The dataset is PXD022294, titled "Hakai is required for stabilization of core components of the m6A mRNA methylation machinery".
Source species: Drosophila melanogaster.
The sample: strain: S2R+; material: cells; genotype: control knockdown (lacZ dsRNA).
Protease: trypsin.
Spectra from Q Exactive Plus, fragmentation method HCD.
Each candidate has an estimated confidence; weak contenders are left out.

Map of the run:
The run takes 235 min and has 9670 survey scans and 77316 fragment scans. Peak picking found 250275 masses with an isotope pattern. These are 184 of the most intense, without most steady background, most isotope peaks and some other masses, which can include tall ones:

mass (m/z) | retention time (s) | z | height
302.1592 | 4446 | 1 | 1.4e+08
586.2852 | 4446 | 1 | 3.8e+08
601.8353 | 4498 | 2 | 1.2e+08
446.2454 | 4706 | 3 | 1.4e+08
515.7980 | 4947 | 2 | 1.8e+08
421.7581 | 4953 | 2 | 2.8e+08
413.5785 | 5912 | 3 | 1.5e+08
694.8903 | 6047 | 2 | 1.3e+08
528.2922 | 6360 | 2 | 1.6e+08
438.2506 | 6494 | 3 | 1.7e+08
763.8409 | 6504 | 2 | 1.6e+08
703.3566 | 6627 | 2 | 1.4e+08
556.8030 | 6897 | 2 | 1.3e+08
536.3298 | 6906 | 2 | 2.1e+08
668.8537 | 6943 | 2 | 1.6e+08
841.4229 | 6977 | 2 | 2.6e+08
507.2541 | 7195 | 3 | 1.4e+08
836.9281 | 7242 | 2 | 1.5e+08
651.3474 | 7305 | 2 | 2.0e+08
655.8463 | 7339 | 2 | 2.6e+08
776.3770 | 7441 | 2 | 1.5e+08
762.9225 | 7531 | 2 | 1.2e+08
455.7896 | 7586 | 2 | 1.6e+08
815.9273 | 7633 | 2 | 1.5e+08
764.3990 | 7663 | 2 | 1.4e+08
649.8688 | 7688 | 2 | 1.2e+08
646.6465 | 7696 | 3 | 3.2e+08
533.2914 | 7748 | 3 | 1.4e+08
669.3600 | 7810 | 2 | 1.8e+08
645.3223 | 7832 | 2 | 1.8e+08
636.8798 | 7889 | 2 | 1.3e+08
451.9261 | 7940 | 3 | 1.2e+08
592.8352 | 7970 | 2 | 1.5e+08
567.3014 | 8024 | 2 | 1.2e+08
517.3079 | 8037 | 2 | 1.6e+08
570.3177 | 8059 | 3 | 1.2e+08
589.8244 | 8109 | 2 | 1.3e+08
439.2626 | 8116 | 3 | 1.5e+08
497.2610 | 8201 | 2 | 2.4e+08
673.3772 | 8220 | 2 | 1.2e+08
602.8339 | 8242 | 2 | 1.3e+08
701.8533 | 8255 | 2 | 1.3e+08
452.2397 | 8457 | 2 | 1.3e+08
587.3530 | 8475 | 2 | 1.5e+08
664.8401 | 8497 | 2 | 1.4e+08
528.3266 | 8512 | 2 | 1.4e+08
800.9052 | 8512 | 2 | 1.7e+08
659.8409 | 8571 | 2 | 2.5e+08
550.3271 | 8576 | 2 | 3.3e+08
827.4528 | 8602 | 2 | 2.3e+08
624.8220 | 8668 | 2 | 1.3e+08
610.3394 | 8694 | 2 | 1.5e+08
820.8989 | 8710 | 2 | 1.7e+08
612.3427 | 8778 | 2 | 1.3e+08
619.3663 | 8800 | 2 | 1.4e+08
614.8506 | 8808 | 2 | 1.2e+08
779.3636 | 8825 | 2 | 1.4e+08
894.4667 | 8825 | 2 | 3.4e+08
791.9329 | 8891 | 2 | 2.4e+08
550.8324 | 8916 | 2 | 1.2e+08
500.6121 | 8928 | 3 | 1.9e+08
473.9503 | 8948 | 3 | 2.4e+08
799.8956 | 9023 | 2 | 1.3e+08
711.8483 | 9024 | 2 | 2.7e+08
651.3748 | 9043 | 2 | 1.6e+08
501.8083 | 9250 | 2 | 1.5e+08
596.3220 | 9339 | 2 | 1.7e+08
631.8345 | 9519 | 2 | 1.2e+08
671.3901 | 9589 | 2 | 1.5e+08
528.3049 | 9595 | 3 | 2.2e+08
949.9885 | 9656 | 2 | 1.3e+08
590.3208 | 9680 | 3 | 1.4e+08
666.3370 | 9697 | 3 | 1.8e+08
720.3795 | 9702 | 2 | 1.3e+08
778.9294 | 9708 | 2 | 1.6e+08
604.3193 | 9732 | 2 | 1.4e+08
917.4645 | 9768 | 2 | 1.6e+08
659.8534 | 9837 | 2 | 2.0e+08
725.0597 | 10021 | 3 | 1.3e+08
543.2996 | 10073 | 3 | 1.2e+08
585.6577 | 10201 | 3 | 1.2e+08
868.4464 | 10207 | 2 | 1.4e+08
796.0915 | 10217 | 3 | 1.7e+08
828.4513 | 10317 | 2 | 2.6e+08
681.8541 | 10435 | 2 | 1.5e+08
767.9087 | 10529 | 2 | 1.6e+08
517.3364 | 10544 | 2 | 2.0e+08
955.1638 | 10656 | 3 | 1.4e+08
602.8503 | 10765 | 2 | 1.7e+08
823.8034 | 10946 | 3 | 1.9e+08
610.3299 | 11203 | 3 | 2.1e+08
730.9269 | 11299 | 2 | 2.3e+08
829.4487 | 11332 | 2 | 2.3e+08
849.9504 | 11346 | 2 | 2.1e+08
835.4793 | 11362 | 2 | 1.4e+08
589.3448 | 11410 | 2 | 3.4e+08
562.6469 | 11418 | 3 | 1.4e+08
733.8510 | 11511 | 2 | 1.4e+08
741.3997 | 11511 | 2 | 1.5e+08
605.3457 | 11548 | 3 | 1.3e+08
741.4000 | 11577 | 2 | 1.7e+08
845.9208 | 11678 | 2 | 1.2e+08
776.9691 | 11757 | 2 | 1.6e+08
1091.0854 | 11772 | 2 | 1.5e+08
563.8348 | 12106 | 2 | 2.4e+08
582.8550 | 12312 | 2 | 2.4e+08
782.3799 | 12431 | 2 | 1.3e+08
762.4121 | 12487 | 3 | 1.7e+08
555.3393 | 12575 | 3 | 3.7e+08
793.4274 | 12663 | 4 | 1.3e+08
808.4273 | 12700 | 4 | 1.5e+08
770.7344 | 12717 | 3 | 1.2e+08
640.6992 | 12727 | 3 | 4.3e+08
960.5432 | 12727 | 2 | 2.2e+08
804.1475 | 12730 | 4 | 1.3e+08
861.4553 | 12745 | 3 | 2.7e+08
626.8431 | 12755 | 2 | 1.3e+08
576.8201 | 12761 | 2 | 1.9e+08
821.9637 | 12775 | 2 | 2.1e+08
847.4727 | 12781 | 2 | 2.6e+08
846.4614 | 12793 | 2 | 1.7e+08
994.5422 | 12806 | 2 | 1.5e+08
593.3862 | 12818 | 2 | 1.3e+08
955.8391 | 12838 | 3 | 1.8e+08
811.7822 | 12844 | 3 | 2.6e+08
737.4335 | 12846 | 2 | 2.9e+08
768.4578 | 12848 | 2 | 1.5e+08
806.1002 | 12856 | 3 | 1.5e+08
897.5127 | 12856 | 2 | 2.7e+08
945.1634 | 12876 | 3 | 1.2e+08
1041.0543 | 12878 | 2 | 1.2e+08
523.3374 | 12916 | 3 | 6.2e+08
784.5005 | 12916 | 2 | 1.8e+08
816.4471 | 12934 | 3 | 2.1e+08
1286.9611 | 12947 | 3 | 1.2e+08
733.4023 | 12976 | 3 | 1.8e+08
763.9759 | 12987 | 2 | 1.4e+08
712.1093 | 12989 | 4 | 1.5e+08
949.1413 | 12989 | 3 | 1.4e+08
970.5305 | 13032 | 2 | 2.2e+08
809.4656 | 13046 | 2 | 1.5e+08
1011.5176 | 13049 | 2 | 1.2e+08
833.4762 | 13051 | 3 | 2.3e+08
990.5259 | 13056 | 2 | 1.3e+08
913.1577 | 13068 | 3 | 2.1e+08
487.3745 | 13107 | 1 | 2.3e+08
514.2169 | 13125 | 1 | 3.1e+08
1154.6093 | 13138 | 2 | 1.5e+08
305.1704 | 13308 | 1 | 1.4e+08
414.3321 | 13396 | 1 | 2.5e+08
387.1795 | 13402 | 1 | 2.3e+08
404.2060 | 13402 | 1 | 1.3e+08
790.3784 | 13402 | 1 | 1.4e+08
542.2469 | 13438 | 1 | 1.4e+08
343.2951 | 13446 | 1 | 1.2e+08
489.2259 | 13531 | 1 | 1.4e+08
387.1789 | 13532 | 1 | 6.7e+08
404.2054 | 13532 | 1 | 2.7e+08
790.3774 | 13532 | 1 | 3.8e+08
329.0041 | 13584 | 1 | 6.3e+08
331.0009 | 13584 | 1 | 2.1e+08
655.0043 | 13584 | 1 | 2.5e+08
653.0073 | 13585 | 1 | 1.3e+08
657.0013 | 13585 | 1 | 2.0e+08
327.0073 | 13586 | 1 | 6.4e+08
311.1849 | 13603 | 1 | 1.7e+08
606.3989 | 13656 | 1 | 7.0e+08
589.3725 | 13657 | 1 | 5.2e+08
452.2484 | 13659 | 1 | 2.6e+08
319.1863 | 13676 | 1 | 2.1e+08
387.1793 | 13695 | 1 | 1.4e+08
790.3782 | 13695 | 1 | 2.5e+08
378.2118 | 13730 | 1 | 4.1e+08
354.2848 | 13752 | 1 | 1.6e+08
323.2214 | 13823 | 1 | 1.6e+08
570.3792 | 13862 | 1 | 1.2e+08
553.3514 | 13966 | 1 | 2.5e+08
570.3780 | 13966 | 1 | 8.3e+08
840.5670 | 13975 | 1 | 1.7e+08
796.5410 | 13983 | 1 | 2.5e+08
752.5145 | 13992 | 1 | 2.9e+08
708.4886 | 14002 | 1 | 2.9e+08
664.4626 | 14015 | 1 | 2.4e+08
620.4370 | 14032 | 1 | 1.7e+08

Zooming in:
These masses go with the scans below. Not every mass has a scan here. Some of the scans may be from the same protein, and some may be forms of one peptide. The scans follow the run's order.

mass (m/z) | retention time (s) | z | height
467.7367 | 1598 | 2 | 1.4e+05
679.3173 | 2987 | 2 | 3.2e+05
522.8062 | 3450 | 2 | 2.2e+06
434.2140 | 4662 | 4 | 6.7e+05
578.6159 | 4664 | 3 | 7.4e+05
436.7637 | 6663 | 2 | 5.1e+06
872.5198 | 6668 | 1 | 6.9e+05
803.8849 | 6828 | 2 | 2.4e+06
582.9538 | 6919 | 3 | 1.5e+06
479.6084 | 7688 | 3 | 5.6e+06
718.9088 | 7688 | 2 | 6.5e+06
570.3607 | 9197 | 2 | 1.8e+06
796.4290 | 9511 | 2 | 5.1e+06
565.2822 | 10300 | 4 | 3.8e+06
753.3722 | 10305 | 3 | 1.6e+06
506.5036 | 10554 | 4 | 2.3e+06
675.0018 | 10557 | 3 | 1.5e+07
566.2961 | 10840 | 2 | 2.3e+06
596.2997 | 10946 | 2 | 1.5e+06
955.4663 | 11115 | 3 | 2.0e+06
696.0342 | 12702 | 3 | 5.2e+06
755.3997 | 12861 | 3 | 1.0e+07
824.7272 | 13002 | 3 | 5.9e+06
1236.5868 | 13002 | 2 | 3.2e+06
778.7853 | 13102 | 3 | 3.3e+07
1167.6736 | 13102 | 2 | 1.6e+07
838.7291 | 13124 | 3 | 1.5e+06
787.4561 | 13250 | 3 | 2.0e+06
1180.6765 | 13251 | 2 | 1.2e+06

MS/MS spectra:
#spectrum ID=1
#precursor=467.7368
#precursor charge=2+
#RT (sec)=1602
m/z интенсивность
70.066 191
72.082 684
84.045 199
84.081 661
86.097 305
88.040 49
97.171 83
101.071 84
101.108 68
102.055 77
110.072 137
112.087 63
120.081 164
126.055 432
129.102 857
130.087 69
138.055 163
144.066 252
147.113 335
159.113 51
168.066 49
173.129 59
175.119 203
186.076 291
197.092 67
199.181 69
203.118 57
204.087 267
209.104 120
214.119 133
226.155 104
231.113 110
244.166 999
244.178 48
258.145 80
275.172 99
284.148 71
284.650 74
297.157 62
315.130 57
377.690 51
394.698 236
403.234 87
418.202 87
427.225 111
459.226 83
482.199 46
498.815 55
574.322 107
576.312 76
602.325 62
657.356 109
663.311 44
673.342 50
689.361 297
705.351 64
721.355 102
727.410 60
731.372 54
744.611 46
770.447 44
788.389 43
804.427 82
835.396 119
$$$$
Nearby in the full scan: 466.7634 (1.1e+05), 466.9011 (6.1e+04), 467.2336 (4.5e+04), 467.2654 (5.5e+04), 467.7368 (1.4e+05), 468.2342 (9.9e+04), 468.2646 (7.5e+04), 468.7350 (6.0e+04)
Candidate peptides:
1) VNM[Oxidation]DAIQK 99%
Matched peaks:
ion	m/z
y(1)	147.113
y(2)	275.172
y(5)	574.322
y(6)	721.355
y(7)	835.396
y(7) 2+	418.202
b(2)	214.119
y(1)-H2O	129.102
y(1)-NH3	130.087
y(2)-NH3	258.145
y(6)-CH4SO	657.356
b(2)-NH3	197.092
b(3)-CH4SO	297.157
precursor-NH3 2+	459.226
Imm-V	72.082
Imm-Q-NH3	84.045
Imm-K-NH3	84.081
Imm-L/I	86.097
Imm-D	88.040
Imm-Q	101.071
Imm-K	101.108

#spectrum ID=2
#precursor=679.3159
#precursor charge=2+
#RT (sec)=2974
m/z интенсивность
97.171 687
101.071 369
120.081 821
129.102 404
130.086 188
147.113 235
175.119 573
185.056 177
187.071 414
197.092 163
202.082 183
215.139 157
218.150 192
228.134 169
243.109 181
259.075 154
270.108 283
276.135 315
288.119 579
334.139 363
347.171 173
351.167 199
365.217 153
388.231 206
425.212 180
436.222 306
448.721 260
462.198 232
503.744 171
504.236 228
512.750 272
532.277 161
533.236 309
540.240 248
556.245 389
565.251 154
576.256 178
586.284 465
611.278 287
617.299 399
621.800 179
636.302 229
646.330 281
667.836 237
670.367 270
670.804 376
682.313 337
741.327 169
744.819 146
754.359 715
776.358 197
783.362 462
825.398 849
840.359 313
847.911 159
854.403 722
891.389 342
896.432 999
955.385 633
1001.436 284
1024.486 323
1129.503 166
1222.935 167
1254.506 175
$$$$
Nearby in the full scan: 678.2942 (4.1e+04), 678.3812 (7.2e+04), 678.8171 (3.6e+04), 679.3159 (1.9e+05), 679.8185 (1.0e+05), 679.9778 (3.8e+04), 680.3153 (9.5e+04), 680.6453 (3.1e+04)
Candidate peptides:
1) DAFQAAHNDNVR 99%
Matched peaks:
ion	m/z
y(1)	175.119
y(3)	388.231
y(5)	617.299
y(6)	754.359
y(7)	825.398
y(8)	896.432
y(8) 2+	448.721
y(9)	1024.486
y(9) 2+	512.750
y(10) 2+	586.284
y(11) 2+	621.800
b(2)	187.071
b(3)	334.139
b(4)	462.198
b(5)	533.236
b(7)	741.327
y(9)-H2O 2+	503.744
y(9)-NH3 2+	504.236
precursor-NH3 2+	670.804
internal-FQ	276.135
internal-AFQ	347.171
Imm-Q	101.071
Imm-F	120.081
Likely interfering peptide: ADTLDGM[Oxidation]AEAM[Oxidation]AK, charge 2, m/z 678.29; its peaks: y(1) 147.113, y(2) 218.150, b(3) 288.119, y(4) 436.222, y(6) 636.302, y(8) 840.359, y(9) 955.385

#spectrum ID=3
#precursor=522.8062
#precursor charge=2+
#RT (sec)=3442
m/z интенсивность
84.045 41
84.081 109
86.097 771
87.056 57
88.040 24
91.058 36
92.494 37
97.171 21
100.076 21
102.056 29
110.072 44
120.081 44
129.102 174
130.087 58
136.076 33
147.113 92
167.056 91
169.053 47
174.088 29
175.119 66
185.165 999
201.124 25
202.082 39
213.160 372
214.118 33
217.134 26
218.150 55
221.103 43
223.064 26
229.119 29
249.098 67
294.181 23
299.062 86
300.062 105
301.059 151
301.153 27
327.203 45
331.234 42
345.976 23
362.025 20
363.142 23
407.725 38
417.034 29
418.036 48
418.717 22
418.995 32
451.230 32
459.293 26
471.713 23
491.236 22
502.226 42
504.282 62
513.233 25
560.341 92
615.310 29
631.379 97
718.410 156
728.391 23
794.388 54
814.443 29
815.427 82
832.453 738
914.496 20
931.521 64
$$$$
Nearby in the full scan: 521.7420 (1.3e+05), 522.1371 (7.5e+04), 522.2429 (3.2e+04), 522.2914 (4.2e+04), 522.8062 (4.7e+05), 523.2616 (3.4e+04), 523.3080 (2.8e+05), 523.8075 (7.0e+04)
Candidate peptides:
1) LVNSATQIAK 99%
Matched peaks:
ion	m/z
y(1)	147.113
y(2)	218.150
y(3)	331.234
y(4)	459.293
y(5)	560.341
y(6)	631.379
y(7)	718.410
y(8)	832.453
y(9)	931.521
b(2)	213.160
b(3)	327.203
y(1)-H2O	129.102
y(1)-NH3	130.087
y(2)-NH3	201.124
y(8)-H2O	814.443
y(8)-NH3	815.427
y(8)-H2O 2+	407.725
y(9)-NH3	914.496
a(2)	185.165
internal-NS-CO	174.088
internal-NS	202.082
internal-VN	214.118
internal-VNS	301.153
Imm-Q-NH3	84.045
Imm-K-NH3	84.081
Imm-L/I	86.097
Imm-N	87.056

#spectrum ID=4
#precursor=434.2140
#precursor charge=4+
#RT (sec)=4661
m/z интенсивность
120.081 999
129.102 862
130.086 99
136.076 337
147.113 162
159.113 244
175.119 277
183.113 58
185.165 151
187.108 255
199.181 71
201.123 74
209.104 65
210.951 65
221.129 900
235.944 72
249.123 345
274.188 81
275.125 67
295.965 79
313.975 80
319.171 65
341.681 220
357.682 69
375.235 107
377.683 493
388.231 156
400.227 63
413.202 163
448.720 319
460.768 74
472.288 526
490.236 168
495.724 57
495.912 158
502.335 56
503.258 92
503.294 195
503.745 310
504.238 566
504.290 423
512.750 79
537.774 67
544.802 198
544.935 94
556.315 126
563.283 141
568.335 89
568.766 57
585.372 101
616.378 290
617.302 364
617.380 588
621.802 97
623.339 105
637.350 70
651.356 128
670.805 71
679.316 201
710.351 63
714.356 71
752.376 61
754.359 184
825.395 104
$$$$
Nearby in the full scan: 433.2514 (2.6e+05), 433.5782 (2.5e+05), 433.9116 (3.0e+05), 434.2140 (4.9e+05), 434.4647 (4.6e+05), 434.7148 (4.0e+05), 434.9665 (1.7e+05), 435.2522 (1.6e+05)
Relative to scan 2, the neutral mass is about 376.21 Da heavier. The peaks in common include that scan's y(1), y(3), y(5), y(6), y(7), y(8) 2+, y(9) 2+ and y(11) 2+. Shifted by that mass: scan 2's b(2) to 563.283 (b(5) here), b(3) to 710.351 (b(6) here).
Candidate peptides:
1) TFKDAFQAAHNDNVR 99%
Matched peaks:
ion	m/z
y(1)	175.119
y(2)	274.188
y(3)	388.231
y(4)	503.258
y(5)	617.302
y(6)	754.359
y(6) 2+	377.683
y(7)	825.395
y(7) 2+	413.202
y(8) 2+	448.720
y(9) 2+	512.750
y(11) 2+	621.802
y(12) 2+	679.316
y(13) 3+	495.912
y(14) 3+	544.935
b(2)	249.123
b(5)	563.283
b(6)	710.351
y(9)-H2O 2+	503.745
y(9)-NH3 2+	504.238
y(12)-NH3 2+	670.805
a(2)	221.129
internal-AH	209.104
Imm-F	120.081

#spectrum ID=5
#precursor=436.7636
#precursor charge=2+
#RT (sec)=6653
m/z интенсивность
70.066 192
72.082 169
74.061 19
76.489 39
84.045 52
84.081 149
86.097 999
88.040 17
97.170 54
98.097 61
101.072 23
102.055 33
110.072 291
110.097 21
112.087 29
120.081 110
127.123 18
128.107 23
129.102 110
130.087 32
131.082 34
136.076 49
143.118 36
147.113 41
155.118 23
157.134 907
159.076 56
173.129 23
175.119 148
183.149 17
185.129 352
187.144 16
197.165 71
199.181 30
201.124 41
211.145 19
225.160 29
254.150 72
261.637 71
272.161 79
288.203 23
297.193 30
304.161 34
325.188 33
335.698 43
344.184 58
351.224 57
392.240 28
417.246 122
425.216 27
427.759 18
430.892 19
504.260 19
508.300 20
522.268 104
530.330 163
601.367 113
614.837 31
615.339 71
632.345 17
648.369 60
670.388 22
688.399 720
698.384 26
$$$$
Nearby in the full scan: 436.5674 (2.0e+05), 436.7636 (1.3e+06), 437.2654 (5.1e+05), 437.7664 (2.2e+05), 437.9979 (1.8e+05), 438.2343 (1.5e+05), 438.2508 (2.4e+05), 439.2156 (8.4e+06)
Candidate peptides:
1) ALSALLER 99%
Matched peaks:
ion	m/z
y(1)	175.119
y(2)	304.161
y(3)	417.246
y(4)	530.330
y(5)	601.367
y(6)	688.399
b(2)	185.129
b(3)	272.161
y(6)-H2O	670.388
y(6)-H2O 2+	335.698
y(7)-H2O 2+	392.240
b(3)-H2O	254.150
b(4)-H2O	325.188
a(2)	157.134
precursor-H2O 2+	427.759
internal-SA-CO	131.082
internal-SA	159.076
internal-LS-CO	173.129
internal-LS	201.124
Imm-E-H2O	84.045
Imm-L/I	86.097
Imm-E	102.055
Imm-R-NH3	112.087

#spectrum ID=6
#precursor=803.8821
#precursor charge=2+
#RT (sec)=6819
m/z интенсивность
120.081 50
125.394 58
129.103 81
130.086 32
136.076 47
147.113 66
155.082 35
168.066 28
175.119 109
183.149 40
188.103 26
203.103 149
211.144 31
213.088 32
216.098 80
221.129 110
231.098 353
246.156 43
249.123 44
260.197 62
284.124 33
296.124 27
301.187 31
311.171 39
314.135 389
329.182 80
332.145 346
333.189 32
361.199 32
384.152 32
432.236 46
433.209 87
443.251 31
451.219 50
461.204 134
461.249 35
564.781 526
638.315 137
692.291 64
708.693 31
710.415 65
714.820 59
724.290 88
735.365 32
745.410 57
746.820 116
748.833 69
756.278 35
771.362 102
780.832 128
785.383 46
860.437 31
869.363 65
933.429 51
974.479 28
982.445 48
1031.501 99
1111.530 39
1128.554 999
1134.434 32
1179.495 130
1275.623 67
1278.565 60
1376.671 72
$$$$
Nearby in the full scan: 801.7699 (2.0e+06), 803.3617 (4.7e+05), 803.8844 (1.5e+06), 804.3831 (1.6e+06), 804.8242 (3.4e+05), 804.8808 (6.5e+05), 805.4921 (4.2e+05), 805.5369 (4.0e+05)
Candidate peptides:
1) TETFPGNDNEEILK 99%
Matched peaks:
ion	m/z
y(1)	147.113
y(2)	260.197
y(6)	745.410
y(7)	860.437
y(8)	974.479
y(9)	1031.501
y(10)	1128.554
y(10) 2+	564.781
y(11)	1275.623
y(11) 2+	638.315
y(12)	1376.671
b(2)	231.098
b(3)	332.145
y(1)-H2O	129.103
y(1)-NH3	130.086
y(10)-NH3	1111.530
b(2)-H2O	213.088
b(3)-H2O	314.135
b(4)-H2O	461.204
a(2)	203.103
internal-PG	155.082
internal-TF-CO	221.129
internal-TF	249.123
internal-PGND	384.152
Imm-F	120.081

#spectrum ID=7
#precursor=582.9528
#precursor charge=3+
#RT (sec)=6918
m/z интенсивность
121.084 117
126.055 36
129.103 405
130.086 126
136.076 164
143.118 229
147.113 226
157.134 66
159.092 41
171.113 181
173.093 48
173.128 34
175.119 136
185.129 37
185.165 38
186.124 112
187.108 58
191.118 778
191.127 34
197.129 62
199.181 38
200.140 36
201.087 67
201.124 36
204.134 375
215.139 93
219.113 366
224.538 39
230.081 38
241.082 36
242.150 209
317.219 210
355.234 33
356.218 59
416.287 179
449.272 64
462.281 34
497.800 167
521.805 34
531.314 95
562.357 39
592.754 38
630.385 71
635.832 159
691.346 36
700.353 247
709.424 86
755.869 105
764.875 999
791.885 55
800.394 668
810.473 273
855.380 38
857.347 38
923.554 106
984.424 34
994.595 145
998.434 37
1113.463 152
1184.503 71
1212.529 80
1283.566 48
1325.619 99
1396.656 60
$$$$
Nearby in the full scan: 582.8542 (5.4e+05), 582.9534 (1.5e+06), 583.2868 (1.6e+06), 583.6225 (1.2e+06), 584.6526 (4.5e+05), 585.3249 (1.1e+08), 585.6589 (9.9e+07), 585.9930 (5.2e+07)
Candidate peptides:
1) FAEEC[Nethylmaleimide]RQQVDVLGK 99%
Matched peaks:
ion	m/z
y(1)	147.113
y(2)	204.134
y(3)	317.219
y(4)	416.287
y(5)	531.314
y(6)	630.385
y(9) 2+	521.805
y(10) 2+	635.832
y(11) 2+	700.353
y(12) 2+	764.875
y(13) 2+	800.394
b(2)	219.113
y(1)-H2O	129.103
y(1)-NH3	130.086
y(2)-H2O	186.124
y(2)-NH3	187.108
y(11)-H2O 2+	691.346
y(12)-H2O 2+	755.869
a(2)	191.118
internal-LG-CO	143.118
internal-LG	171.113
internal-AE-CO	173.093
internal-AE	201.087

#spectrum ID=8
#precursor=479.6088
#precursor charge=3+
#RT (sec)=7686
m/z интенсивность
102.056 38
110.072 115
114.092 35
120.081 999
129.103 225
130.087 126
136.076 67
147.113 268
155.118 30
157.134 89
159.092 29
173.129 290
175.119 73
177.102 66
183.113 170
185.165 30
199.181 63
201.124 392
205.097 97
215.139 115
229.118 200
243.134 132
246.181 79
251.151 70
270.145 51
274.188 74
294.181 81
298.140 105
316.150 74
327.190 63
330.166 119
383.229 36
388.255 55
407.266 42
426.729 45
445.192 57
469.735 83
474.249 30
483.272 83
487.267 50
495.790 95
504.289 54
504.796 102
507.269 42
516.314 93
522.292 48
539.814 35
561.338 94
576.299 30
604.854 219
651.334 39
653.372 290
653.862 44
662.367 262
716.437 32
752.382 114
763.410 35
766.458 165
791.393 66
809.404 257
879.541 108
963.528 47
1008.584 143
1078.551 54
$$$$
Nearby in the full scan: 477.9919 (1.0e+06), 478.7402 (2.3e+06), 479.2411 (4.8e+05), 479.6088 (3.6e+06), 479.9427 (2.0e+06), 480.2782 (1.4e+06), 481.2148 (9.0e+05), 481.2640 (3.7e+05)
Candidate peptides:
1) LDSIELLHQAAVK 99%
Matched peaks:
ion	m/z
y(1)	147.113
y(2)	246.181
y(4)	388.255
y(5)	516.314
y(6)	653.372
y(6) 2+	327.190
y(7)	766.458
y(8)	879.541
y(9)	1008.584
y(9) 2+	504.796
y(10) 2+	561.338
y(11) 2+	604.854
y(12) 2+	662.367
b(2)	229.118
b(3)	316.150
y(1)-H2O	129.103
y(1)-NH3	130.087
y(9)-H2O 2+	495.790
b(3)-H2O	298.140
a(2)	201.124
internal-IE-CO	215.139
internal-IE	243.134
internal-LH	251.151
internal-SIE	330.166
internal-DSIE	445.192
Imm-E	102.056
Imm-H	110.072

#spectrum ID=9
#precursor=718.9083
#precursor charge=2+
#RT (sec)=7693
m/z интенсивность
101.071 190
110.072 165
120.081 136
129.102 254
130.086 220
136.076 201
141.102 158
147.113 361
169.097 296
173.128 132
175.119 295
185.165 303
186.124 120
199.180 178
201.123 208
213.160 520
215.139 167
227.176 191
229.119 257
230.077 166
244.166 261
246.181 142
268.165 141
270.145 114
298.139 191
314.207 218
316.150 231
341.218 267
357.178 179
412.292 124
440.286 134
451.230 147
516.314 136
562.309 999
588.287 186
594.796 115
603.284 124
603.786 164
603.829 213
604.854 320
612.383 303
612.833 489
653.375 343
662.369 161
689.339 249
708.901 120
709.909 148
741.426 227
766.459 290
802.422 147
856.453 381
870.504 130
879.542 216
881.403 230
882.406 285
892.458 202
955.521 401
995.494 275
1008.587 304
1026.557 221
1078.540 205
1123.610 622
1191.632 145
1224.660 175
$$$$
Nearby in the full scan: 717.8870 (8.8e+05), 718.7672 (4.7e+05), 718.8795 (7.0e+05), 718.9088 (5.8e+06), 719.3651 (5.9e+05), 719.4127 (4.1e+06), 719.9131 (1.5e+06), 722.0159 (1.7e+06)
Same neutral mass as scan 8, in a different charge state and at about the same time. Recurring here: that scan's y(2), y(5), y(6), y(7), y(8), y(9), y(11) 2+ and y(12) 2+.
Candidate peptides:
1) LDSIELLHQAAVK 99%
Matched peaks:
ion	m/z
y(1)	147.113
y(2)	246.181
y(5)	516.314
y(6)	653.375
y(7)	766.459
y(8)	879.542
y(9)	1008.587
y(11) 2+	604.854
y(12) 2+	662.369
b(2)	229.119
b(3)	316.150
b(11)	1191.632
y(1)-H2O	129.102
y(1)-NH3	130.086
b(3)-H2O	298.139
a(2)	201.123
precursor-H2O 2+	709.909
Imm-Q	101.071
Imm-H	110.072
Likely interfering peptide: VLTPAVDEPQLVR, charge 2, m/z 718.91; its peaks: y(1) 175.119, b(2) 213.160, b(3) 314.207, y(5) 612.383, y(6) 741.426, y(7) 856.453, y(8) 955.521, y(9) 1026.557, y(10) 1123.610, y(11) 1224.660

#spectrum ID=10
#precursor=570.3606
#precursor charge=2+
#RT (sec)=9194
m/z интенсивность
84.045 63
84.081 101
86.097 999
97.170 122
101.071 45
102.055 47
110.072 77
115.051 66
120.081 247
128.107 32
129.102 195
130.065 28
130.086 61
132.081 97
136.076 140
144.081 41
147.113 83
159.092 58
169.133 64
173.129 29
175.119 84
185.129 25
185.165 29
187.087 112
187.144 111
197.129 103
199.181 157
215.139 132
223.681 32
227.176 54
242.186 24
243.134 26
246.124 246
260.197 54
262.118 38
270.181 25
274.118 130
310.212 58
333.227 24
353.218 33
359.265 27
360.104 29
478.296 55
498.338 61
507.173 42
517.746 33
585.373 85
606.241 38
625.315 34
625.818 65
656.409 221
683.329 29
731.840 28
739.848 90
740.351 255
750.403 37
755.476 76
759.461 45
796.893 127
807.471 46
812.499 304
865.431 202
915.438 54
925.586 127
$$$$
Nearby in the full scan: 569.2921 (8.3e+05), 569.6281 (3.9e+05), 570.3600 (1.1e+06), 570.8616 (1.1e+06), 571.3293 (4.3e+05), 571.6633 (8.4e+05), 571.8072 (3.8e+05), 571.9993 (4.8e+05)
Candidate peptides:
1) LTIGVASPILR 99%
Matched peaks:
ion	m/z
y(1)	175.119
y(4)	498.338
y(5)	585.373
y(6)	656.409
y(7)	755.476
y(8)	812.499
y(9)	925.586
b(2)	215.139
b(2)-H2O	197.129
b(3)-H2O	310.212
a(2)	187.144
internal-IGV	270.181
Imm-L/I	86.097

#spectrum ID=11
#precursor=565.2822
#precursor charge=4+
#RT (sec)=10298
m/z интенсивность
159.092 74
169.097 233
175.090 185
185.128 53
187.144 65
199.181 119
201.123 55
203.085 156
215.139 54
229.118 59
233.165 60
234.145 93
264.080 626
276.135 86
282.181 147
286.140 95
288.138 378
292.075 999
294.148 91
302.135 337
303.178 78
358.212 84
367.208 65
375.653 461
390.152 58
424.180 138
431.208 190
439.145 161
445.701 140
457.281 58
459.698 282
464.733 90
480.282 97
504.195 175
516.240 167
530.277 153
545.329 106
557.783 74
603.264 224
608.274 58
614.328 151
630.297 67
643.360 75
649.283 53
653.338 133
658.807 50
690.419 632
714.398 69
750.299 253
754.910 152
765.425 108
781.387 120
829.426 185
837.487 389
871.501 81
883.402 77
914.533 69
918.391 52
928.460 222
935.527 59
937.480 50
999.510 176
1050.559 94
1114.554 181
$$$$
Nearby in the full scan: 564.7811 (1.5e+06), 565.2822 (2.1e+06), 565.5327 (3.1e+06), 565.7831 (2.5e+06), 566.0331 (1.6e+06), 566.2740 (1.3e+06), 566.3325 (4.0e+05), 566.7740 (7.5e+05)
Candidate peptides:
1) DHHNVM[Oxidation]PAIIDGIDALVHM[Oxidation]K 99%
Matched peaks:
ion	m/z
y(2)	294.148
y(3)	431.208
y(4)	530.277
y(5)	643.360
y(6)	714.398
y(7)	829.426
y(10)	1114.554
y(10) 2+	557.783
y(11) 2+	614.328
y(14) 2+	754.910
b(3)	390.152
b(4)	504.195
b(5)	603.264
b(5) 2+	302.135
b(6)	750.299
b(6) 2+	375.653
b(7) 2+	424.180
b(8)	918.391
b(8) 2+	459.698
b(9) 2+	516.240
b(11) 2+	630.297
b(12) 2+	658.807
y(2)-H2O	276.135
y(3)-CH4SO	367.208
y(7)-CH4SO	765.425
y(9)-CH4SO	935.527
y(10)-CH4SO	1050.559
internal-PAI	282.181
internal-IDG	286.140

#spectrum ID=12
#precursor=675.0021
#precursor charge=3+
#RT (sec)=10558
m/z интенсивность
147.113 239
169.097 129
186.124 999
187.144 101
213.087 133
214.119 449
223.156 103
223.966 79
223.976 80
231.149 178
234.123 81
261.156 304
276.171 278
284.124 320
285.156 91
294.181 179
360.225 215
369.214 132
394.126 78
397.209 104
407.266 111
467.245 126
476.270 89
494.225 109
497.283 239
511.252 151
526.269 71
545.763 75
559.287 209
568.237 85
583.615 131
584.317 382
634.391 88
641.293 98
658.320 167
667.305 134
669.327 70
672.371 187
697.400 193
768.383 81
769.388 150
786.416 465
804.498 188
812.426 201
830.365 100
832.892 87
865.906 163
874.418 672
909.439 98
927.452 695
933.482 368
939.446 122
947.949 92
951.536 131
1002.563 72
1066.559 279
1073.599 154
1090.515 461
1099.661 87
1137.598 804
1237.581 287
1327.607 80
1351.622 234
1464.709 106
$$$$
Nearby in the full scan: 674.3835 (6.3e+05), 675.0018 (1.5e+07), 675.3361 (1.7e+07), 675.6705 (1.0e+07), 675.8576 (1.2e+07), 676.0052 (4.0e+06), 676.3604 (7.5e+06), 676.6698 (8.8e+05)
Candidate peptides:
1) KFPDALNFYDDLSHVNK 99%
Matched peaks:
ion	m/z
y(1)	147.113
y(2)	261.156
y(3)	360.225
y(4)	497.283
y(5)	584.317
y(6)	697.400
y(7)	812.426
y(8)	927.452
y(9)	1090.515
y(9) 2+	545.763
y(10)	1237.581
y(11)	1351.622
y(12)	1464.709
y(13) 2+	768.383
y(15) 2+	874.418
y(16) 2+	947.949
b(2)	276.171
b(5)	559.287
b(6)	672.371
b(7)	786.416
b(8)	933.482
b(8) 2+	467.245
y(8)-H2O	909.439
y(11)-H2O 2+	667.305
y(15)-NH3 2+	865.906
y(16)-NH3 2+	939.446
b(7)-NH3	769.388
precursor-NH3 3+	669.327
internal-PD	213.087
internal-PDA	284.124
internal-YDD	394.126
internal-PDAL	397.209
internal-PDALN	511.252
internal-PDALNF	658.320
Likely interfering peptide: NVADM[Oxidation]GLNILFK, charge 2, m/z 675.86; its peaks: b(2) 214.119, b(3) 285.156, y(2) 294.181, y(3) 407.266, y(5) 634.391, y(7) 804.498, y(8) 951.536, y(9) 1066.559, y(10) 1137.598

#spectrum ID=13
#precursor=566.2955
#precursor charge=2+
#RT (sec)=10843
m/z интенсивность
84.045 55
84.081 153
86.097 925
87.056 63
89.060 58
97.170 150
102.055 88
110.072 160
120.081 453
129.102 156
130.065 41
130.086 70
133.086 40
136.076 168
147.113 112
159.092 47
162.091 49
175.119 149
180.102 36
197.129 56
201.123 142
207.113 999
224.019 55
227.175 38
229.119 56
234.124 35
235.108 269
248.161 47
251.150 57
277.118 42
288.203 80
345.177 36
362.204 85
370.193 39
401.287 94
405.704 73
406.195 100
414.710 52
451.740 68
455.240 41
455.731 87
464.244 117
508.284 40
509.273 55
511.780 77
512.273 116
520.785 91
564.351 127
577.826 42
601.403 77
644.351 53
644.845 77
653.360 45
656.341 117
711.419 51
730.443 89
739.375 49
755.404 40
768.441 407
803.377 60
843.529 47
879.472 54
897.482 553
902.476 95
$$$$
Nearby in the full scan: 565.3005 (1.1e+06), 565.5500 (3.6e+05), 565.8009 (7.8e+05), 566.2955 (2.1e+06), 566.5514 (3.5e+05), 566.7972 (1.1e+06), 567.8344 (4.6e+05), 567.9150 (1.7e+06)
Candidate peptides:
1) SFEGFYLLR 99%
Matched peaks:
ion	m/z
y(1)	175.119
y(2)	288.203
y(3)	401.287
y(4)	564.351
y(5)	711.419
y(6)	768.441
y(7)	897.482
b(2)	235.108
y(7)-H2O	879.472
a(2)	207.113
internal-LL	227.175
internal-FE	277.118
Imm-E-H2O	84.045
Imm-L/I	86.097
Imm-E	102.055
Imm-F	120.081
Imm-Y	136.076

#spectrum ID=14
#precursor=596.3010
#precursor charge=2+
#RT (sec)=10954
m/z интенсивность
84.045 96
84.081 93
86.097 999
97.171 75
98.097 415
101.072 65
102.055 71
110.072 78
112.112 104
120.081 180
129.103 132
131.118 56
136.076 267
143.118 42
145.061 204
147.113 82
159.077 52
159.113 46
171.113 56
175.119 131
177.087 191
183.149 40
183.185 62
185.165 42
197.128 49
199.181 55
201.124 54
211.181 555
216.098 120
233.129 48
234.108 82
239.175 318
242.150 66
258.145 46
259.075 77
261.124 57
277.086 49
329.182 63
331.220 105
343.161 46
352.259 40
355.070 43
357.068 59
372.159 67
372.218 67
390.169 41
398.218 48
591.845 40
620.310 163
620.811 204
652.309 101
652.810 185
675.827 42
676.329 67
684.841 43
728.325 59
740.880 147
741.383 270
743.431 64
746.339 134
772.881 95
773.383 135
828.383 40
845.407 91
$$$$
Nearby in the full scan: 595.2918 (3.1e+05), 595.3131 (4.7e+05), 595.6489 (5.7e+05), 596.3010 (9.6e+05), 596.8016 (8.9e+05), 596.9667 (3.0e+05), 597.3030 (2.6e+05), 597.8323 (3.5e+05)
Candidate peptides:
1) EM[Oxidation]ILNEVLGSA 99%
Matched peaks:
ion	m/z
y(2)	177.087
y(3)	234.108
b(2)	277.086
b(3)	390.169
b(6)	746.339
b(7)	845.407
y(2)-H2O	159.077
y(3)-H2O	216.098
y(4)-H2O	329.182
b(2)-H2O	259.075
b(3)-H2O	372.159
b(6)-H2O	728.325
b(7)-NH3	828.383
a(1)	102.055
internal-LGS	258.145
internal-NEV	343.161
Imm-E-H2O	84.045
Imm-L/I	86.097

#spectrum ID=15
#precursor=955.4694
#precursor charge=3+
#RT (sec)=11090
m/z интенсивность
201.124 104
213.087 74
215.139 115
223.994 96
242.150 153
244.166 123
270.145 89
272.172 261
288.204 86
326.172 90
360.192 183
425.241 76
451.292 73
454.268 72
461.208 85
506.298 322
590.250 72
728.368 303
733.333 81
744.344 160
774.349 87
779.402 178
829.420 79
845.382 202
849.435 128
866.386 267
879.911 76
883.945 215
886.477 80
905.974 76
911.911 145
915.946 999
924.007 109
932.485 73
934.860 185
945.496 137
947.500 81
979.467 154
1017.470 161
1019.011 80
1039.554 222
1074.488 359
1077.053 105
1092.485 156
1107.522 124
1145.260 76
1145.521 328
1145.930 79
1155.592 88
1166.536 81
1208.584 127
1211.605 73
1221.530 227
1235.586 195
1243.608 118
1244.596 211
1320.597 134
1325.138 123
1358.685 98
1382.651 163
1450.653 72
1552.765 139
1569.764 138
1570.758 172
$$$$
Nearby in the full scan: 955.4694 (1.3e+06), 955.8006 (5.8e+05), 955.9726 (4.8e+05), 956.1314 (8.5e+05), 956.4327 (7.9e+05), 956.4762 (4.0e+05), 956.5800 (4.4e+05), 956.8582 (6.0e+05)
Candidate peptides:
1) LTYADM[Oxidation]VQDIKPDIVAGTAAC[Nethylmaleimide]EEIR at M+1 99%
Matched peaks:
ion	m/z
y(2)	288.204
y(5)	774.349
y(6)	845.382
y(8)	1017.470
y(9)	1074.488
y(10)	1145.521
y(11)	1244.596
y(14)	1569.764
y(15) 2+	849.435
y(16) 2+	905.974
y(19) 2+	1077.053
y(22) 2+	1243.608
y(23) 2+	1325.138
b(2)	215.139
b(10)	1166.536
y(18)-NH3 2+	1019.011
y(22)-CH4SO 2+	1211.605
b(3)-H2O	360.192
internal-PDI	326.172
internal-PDIV	425.241
internal-DIKP	454.268
y(14) 13C	1570.758

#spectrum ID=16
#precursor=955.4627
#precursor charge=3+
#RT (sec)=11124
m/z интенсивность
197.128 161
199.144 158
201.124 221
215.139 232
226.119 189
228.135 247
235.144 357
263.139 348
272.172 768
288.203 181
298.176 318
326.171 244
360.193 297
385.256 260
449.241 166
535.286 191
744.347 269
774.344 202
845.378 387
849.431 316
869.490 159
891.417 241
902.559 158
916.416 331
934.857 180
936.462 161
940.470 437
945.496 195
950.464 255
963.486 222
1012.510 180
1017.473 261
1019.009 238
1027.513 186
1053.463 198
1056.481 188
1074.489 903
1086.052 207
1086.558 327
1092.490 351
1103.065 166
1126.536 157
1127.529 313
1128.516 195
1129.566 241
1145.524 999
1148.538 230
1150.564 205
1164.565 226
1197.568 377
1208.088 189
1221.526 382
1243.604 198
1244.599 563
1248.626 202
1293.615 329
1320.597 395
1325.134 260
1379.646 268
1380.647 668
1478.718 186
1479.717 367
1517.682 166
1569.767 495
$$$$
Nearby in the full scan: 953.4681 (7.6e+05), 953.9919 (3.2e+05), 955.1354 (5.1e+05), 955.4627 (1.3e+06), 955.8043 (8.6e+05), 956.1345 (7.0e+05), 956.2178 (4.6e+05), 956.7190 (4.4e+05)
Candidate peptides:
1) LTYADM[Oxidation]VQDIKPDIVAGTAAC[Nethylmaleimide]EEIR at M+1 90%
Matched peaks:
ion	m/z
y(2)	288.203
y(5)	774.344
y(6)	845.378
y(7)	916.416
y(8)	1017.473
y(9)	1074.489
y(10)	1145.524
y(11)	1244.599
y(14)	1569.767
y(15) 2+	849.431
y(17) 2+	963.486
y(18) 2+	1027.513
y(20) 2+	1150.564
y(21) 2+	1208.088
y(22) 2+	1243.604
y(23) 2+	1325.134
b(2)	215.139
b(4)	449.241
b(9)	1053.463
y(9)-H2O	1056.481
y(10)-H2O	1127.529
y(10)-NH3	1128.516
y(18)-NH3 2+	1019.009
b(2)-H2O	197.128
b(3)-H2O	360.193
b(10)-H2O	1148.538
internal-VQ	228.135
internal-PDI	326.171

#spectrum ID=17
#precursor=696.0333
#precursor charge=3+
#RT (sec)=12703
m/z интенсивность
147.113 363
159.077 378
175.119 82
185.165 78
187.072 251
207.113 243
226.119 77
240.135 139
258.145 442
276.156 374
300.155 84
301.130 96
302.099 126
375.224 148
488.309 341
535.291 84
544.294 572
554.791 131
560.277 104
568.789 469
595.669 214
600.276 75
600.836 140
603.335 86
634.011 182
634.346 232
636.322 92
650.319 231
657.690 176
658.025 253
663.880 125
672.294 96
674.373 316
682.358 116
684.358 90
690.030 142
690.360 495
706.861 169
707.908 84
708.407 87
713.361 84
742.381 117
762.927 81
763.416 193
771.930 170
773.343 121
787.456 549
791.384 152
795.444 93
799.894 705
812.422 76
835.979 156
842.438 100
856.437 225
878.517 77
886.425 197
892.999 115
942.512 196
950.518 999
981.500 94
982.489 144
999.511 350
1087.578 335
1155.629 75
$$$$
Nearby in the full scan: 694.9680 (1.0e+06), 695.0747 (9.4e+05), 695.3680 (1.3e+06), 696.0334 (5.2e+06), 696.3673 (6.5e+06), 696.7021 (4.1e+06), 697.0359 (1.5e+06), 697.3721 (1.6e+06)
Candidate peptides:
1) DADNKQTLLHYLADLVEK 99%
Matched peaks:
ion	m/z
y(1)	147.113
y(2)	276.156
y(3)	375.224
y(4)	488.309
y(5)	603.335
y(6)	674.373
y(7)	787.456
y(8)	950.518
y(9)	1087.578
y(9) 2+	544.294
y(10) 2+	600.836
y(12) 2+	707.908
y(13) 2+	771.930
y(14) 2+	835.979
y(15) 2+	892.999
y(15) 3+	595.669
y(16) 3+	634.011
y(17) 3+	657.690
b(2)	187.072
b(3)	302.099
b(6)	672.294
b(7)	773.343
b(8)	886.425
b(9)	999.511
b(10) 2+	568.789
b(11) 2+	650.319
b(12) 2+	706.861
b(13) 2+	742.381
b(14) 2+	799.894
b(15) 2+	856.437
y(2)-H2O	258.145
y(9)-H2O 2+	535.291
y(13)-H2O 2+	762.927
y(13)-NH3 2+	763.416
b(9)-H2O	981.500
b(9)-NH3	982.489
b(10)-NH3 2+	560.277
b(14)-NH3 2+	791.384
a(2)	159.077
precursor-H2O 3+	690.030
precursor-NH3 3+	690.360
internal-LAD	300.155
internal-HY	301.130
y(16) 3+ 13C	634.346
y(17) 3+ 13C	658.025
y(12) 2+ 13C	708.407

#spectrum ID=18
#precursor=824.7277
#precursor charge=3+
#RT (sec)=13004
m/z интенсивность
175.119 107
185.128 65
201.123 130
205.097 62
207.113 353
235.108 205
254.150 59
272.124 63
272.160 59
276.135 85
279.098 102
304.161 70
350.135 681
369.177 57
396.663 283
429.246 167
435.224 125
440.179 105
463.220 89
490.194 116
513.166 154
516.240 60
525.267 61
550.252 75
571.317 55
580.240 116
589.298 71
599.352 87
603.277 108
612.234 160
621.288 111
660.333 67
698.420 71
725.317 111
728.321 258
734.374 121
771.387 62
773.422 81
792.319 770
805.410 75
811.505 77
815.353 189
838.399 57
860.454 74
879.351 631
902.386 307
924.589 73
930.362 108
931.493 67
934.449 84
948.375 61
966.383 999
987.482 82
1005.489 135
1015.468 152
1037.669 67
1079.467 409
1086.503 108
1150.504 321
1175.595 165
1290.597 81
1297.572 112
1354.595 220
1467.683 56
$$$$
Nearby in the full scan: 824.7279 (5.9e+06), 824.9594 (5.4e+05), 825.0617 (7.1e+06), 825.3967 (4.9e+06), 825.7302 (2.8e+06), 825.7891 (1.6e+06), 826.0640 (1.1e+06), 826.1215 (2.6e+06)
Candidate peptides:
1) AYDISALAEALGFALSSPDM[Oxidation]EER 99%
Matched peaks:
ion	m/z
y(1)	175.119
y(2)	304.161
y(4)	580.240
y(6)	792.319
y(6) 2+	396.663
y(7)	879.351
y(7) 2+	440.179
y(8)	966.383
y(9)	1079.467
y(10)	1150.504
y(11)	1297.572
y(12)	1354.595
y(13)	1467.683
b(2)	235.108
b(3)	350.135
b(4)	463.220
b(5)	550.252
b(6)	621.288
b(7)	734.374
b(8)	805.410
b(9)	934.449
b(10)	1005.489
b(12)	1175.595
y(4)-CH4SO	516.240
y(6)-CH4SO	728.321
y(7)-CH4SO	815.353
y(8)-CH4SO	902.386
y(8)-H2O	948.375
y(9)-CH4SO	1015.468
y(10)-CH4SO	1086.503
y(12)-CH4SO	1290.597
b(6)-H2O	603.277
b(10)-H2O	987.482
a(2)	207.113
a(4)	435.224
internal-AL	185.128
internal-IS	201.123
internal-GF	205.097
internal-ISA-H2O	254.150
internal-AEA	272.124
internal-ISA	272.160
internal-GFA	276.135
internal-YD	279.098

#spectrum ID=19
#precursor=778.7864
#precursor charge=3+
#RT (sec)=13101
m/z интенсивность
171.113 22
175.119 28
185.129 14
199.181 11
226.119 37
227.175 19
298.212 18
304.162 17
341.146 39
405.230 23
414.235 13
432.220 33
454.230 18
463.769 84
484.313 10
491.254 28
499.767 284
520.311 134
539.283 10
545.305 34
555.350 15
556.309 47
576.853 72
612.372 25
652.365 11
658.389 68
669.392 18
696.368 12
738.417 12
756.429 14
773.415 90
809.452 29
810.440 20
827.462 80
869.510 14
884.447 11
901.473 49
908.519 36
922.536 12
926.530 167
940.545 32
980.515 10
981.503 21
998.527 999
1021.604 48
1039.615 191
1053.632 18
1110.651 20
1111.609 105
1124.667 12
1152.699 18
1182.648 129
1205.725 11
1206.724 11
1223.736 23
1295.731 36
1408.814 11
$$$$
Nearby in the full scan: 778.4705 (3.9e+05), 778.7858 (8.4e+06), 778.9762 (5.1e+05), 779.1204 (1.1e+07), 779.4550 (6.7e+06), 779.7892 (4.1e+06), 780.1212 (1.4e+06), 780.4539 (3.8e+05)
Candidate peptides:
1) VAGTNLLSAVLIALPQDLLQER 99%
Matched peaks:
ion	m/z
y(1)	175.119
y(2)	304.162
y(3)	432.220
y(4)	545.305
y(5)	658.389
y(6)	773.415
y(7)	901.473
y(8)	998.527
y(8) 2+	499.767
y(9)	1111.609
y(10)	1182.648
y(11)	1295.731
y(12)	1408.814
b(2)	171.113
b(6)	556.309
b(7)	669.392
b(8)	756.429
b(9)	827.462
b(10)	926.530
b(11)	1039.615
b(12)	1152.699
b(13)	1223.736
y(7)-NH3	884.447
y(8)-H2O	980.515
y(8)-NH3	981.503
y(8)-NH3 2+	491.254
b(6)-NH3	539.283
b(7)-NH3	652.365
b(8)-H2O	738.417
b(9)-H2O	809.452
b(9)-NH3	810.440
b(10)-H2O	908.519
b(11)-H2O	1021.604
b(13)-H2O	1205.725
internal-IA	185.129
internal-LL-CO	199.181
internal-PQ	226.119
internal-LL	227.175
internal-LIA	298.212
internal-PQD	341.146
internal-LPQD	454.230
b(13)-H2O 13C	1206.724

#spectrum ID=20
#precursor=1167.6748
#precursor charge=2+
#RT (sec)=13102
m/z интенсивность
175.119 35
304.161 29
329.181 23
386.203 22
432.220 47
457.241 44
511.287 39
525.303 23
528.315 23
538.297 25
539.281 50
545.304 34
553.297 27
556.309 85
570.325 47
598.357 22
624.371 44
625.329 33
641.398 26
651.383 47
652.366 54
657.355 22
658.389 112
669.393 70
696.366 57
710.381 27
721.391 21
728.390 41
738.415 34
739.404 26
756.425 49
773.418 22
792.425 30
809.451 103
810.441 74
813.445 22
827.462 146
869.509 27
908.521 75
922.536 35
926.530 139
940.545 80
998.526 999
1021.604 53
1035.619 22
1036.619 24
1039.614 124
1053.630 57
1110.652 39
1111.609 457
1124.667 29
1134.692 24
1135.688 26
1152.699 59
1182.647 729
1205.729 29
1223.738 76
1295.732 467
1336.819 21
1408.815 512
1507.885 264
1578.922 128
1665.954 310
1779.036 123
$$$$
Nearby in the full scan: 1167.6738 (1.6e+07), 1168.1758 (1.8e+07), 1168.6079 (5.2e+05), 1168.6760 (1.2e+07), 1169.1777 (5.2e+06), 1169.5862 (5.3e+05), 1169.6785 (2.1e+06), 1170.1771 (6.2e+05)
Same neutral mass as scan 19, at another charge and at about the same time. Shared peaks include that scan's y(4), y(5), y(6), y(8), y(9), y(10), y(11) and y(12).
Candidate peptides:
1) VAGTNLLSAVLIALPQDLLQER 99%
Matched peaks:
ion	m/z
y(1)	175.119
y(2)	304.161
y(3)	432.220
y(4)	545.304
y(5)	658.389
y(6)	773.418
y(8)	998.526
y(9)	1111.609
y(10)	1182.647
y(11)	1295.732
y(12)	1408.815
y(13)	1507.885
y(14)	1578.922
y(15)	1665.954
y(16)	1779.036
b(4)	329.181
b(6)	556.309
b(7)	669.393
b(8)	756.425
b(9)	827.462
b(10)	926.530
b(11)	1039.614
b(12)	1152.699
b(13)	1223.738
b(14)	1336.819
b(6)-H2O	538.297
b(6)-NH3	539.281
b(7)-H2O	651.383
b(7)-NH3	652.366
b(8)-H2O	738.415
b(8)-NH3	739.404
b(9)-H2O	809.451
b(9)-NH3	810.441
b(10)-H2O	908.521
b(11)-H2O	1021.604
b(12)-H2O	1134.692
b(13)-H2O	1205.729
a(6)	528.315
a(7)	641.398
internal-GTNL	386.203
b(12)-H2O 13C	1135.688

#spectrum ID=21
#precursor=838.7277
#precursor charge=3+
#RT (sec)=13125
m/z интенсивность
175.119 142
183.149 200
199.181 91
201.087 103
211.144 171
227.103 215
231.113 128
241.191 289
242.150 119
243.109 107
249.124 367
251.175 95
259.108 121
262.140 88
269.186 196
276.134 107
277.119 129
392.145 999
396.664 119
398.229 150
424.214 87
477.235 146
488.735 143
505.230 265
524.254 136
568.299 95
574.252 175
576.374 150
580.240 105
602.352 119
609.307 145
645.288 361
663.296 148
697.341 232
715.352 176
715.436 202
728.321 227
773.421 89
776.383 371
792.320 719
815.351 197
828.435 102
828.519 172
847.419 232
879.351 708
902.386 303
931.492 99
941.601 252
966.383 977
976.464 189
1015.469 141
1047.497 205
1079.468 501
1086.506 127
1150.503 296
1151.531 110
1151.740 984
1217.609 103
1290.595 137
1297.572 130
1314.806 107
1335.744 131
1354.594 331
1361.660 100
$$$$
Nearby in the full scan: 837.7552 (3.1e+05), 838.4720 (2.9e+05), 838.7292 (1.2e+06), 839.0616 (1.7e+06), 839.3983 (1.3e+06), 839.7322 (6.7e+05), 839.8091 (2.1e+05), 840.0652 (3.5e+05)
Against scan 18, the neutral mass is about 42.00 Da heavier. Recurring here: scan 18's y(6), y(6) 2+, y(7), y(8), y(9), y(10), y(11) and y(12). Moved by the same mass: that scan's b(3) to 392.145, b(4) to 505.230, b(6) to 663.296, b(7) to 776.383, b(8) to 847.419.
Candidate peptides:
1) [Acetyl]-AYDISALAEALGFALSSPDM[Oxidation]EER 80%
Matched peaks:
ion	m/z
y(1)	175.119
y(4)	580.240
y(6)	792.320
y(6) 2+	396.664
y(7)	879.351
y(8)	966.383
y(9)	1079.468
y(10)	1150.503
y(11)	1297.572
y(12)	1354.594
b(2)	277.119
b(3)	392.145
b(4)	505.230
b(6)	663.296
b(7)	776.383
b(8)	847.419
b(9)	976.464
b(10)	1047.497
b(12)	1217.609
y(6)-CH4SO	728.321
y(7)-CH4SO	815.351
y(8)-CH4SO	902.386
y(9)-CH4SO	1015.469
y(10)-CH4SO	1086.506
y(12)-CH4SO	1290.595
b(2)-H2O	259.108
b(5)-H2O	574.252
b(6)-H2O	645.288
a(2)	249.124
a(4)	477.235
internal-AE	201.087
internal-ALG	242.150
internal-GFA	276.134

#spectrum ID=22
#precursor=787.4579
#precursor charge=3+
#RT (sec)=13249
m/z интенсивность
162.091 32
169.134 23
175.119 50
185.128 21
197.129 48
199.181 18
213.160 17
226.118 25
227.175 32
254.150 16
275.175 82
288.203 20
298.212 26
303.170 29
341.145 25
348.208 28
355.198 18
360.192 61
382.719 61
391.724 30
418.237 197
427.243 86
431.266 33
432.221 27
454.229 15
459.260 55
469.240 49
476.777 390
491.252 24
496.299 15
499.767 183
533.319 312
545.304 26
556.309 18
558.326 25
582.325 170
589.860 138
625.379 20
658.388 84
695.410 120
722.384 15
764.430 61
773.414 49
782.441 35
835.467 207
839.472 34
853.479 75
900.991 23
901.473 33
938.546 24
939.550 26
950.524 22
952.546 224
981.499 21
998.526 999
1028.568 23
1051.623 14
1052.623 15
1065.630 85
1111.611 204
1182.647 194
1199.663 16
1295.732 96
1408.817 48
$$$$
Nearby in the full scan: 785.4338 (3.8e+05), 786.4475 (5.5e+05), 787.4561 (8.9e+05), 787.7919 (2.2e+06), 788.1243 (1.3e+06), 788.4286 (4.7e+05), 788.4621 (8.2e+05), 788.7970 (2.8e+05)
Against scan 19, the neutral mass is about 26.01 Da heavier. The peaks in common include scan 19's y(6), y(7), y(8), y(8) 2+, y(9), y(10), y(11) and y(12). Shifted by that mass: scan 19's b(2) to 197.129, b(6) to 582.325, b(7) to 695.410, b(8) to 782.441, b(9) to 853.479.
Candidate peptides:
1) [Delta:H(2)C(2)]-VAGTNLLSAVLIALPQDLLQER 75%
Matched peaks:
ion	m/z
y(1)	175.119
y(3)	432.221
y(4)	545.304
y(5)	658.388
y(6)	773.414
y(7)	901.473
y(8)	998.526
y(8) 2+	499.767
y(9)	1111.611
y(9) 2+	556.309
y(10)	1182.647
y(11)	1295.732
y(12)	1408.817
b(2)	197.129
b(3)	254.150
b(4)	355.198
b(5)	469.240
b(6)	582.325
b(7)	695.410
b(8)	782.441
b(9)	853.479
b(10)	952.546
b(11)	1065.630
y(8)-NH3	981.499
y(8)-NH3 2+	491.252
b(8)-H2O	764.430
b(9)-H2O	835.467
a(2)	169.134
internal-IA	185.128
internal-LL-CO	199.181
internal-VL	213.160
internal-PQ	226.118
internal-LL	227.175
internal-LIA	298.212
internal-PQD	341.145
internal-LPQD	454.229

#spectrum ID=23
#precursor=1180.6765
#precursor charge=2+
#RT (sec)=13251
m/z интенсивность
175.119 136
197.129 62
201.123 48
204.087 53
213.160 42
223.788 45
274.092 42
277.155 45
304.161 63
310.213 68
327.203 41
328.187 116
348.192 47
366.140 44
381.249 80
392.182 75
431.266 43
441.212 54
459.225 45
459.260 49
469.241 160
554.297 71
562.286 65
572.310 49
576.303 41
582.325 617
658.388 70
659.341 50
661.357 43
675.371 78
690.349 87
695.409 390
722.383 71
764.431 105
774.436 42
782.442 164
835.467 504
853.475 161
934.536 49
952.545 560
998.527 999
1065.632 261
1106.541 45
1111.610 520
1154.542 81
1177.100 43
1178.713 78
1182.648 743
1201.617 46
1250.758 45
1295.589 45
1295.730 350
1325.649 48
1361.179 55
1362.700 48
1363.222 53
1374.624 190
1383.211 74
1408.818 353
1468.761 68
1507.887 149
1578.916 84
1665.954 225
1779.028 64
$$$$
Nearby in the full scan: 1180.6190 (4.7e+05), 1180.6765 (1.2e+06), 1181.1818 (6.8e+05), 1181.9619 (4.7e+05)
Compared with scan 19, this peptide measures about 26.00 Da heavier. Shared peaks include scan 19's y(1), y(2), y(5), y(8), y(9), y(10), y(11) and y(12). Moved by the same mass: scan 19's b(6) to 582.325, b(7) to 695.409, b(8) to 782.442, b(9) to 853.475, b(10) to 952.545.
Candidate peptides:
1) [Delta:H(2)C(2)]-VAGTNLLSAVLIALPQDLLQER 90%
Matched peaks:
ion	m/z
y(1)	175.119
y(2)	304.161
y(5)	658.388
y(8)	998.527
y(9)	1111.610
y(10)	1182.648
y(11)	1295.730
y(12)	1408.818
y(13)	1507.887
y(14)	1578.916
y(15)	1665.954
y(16)	1779.028
b(2)	197.129
b(5)	469.241
b(6)	582.325
b(7)	695.409
b(8)	782.442
b(9)	853.475
b(10)	952.545
b(11)	1065.632
b(12)	1178.713
b(8)-H2O	764.431
b(9)-H2O	835.467
b(10)-H2O	934.536
internal-LS	201.123
internal-VL	213.160

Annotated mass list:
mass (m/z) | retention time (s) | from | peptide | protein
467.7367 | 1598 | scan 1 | VNM[Oxidation]DAIQK | dia
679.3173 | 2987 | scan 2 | DAFQAAHNDNVR | dia
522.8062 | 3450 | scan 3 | LVNSATQIAK | Mms19
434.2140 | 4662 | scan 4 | TFKDAFQAAHNDNVR | dia
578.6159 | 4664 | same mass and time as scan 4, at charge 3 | TFKDAFQAAHNDNVR | dia
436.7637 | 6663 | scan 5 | ALSALLER | Mms19
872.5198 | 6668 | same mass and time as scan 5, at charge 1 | ALSALLER | Mms19
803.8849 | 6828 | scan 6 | TETFPGNDNEEILK | Mms19
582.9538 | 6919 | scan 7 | FAEEC[Nethylmaleimide]RQQVDVLGK | dia
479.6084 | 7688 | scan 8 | LDSIELLHQAAVK | Mms19
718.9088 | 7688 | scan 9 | LDSIELLHQAAVK | Mms19
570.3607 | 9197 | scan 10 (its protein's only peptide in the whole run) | LTIGVASPILR | EG:BACH48C10.5 (rests on one peptide)
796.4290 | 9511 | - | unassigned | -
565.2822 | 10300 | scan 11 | DHHNVM[Oxidation]PAIIDGIDALVHM[Oxidation]K | Mms19
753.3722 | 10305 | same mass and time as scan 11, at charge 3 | DHHNVM[Oxidation]PAIIDGIDALVHM[Oxidation]K | Mms19
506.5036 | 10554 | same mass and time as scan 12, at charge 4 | KFPDALNFYDDLSHVNK | dia
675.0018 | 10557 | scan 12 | KFPDALNFYDDLSHVNK | dia
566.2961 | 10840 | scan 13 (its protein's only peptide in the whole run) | SFEGFYLLR | Mipep (rests on one peptide)
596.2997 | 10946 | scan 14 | EM[Oxidation]ILNEVLGSA | dia
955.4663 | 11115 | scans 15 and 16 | LTYADM[Oxidation]VQDIKPDIVAGTAAC[Nethylmaleimide]EEIR at M+1 | dia
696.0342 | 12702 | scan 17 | DADNKQTLLHYLADLVEK | dia
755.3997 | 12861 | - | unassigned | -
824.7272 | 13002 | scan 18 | AYDISALAEALGFALSSPDM[Oxidation]EER | Mms19
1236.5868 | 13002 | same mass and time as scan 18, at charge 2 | AYDISALAEALGFALSSPDM[Oxidation]EER | Mms19
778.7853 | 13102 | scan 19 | VAGTNLLSAVLIALPQDLLQER | Mms19
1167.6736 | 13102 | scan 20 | VAGTNLLSAVLIALPQDLLQER | Mms19
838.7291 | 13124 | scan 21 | [Acetyl]-AYDISALAEALGFALSSPDM[Oxidation]EER (uncertain) | Mms19, if the peptide is right
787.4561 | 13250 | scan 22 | [Delta:H(2)C(2)]-VAGTNLLSAVLIALPQDLLQER (uncertain) | Mms19, if the peptide is right
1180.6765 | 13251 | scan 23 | [Delta:H(2)C(2)]-VAGTNLLSAVLIALPQDLLQER | Mms19

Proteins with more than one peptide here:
- Scans 1, 2, 4, 7, 12, 14, 15, 16 and 17: 8 peptides of Protein diaphanous (dia, P48608). These scans cover residues 774-798, 842-876, 880-887, 923-936, 970-984 and 1081-1091 of its 1091 residues.
- Scans 3, 5, 6, 8, 9, 11, 18, 19, 20 and 23: 7 peptides of MMS19 nucleotide excision repair protein (Mms19, Q95U54). These scans cover residues 19-28, 34-78, 93-112, 267-279, 298-311 and 316-323 of its 959 residues. Scans 21 and 22 may belong here too.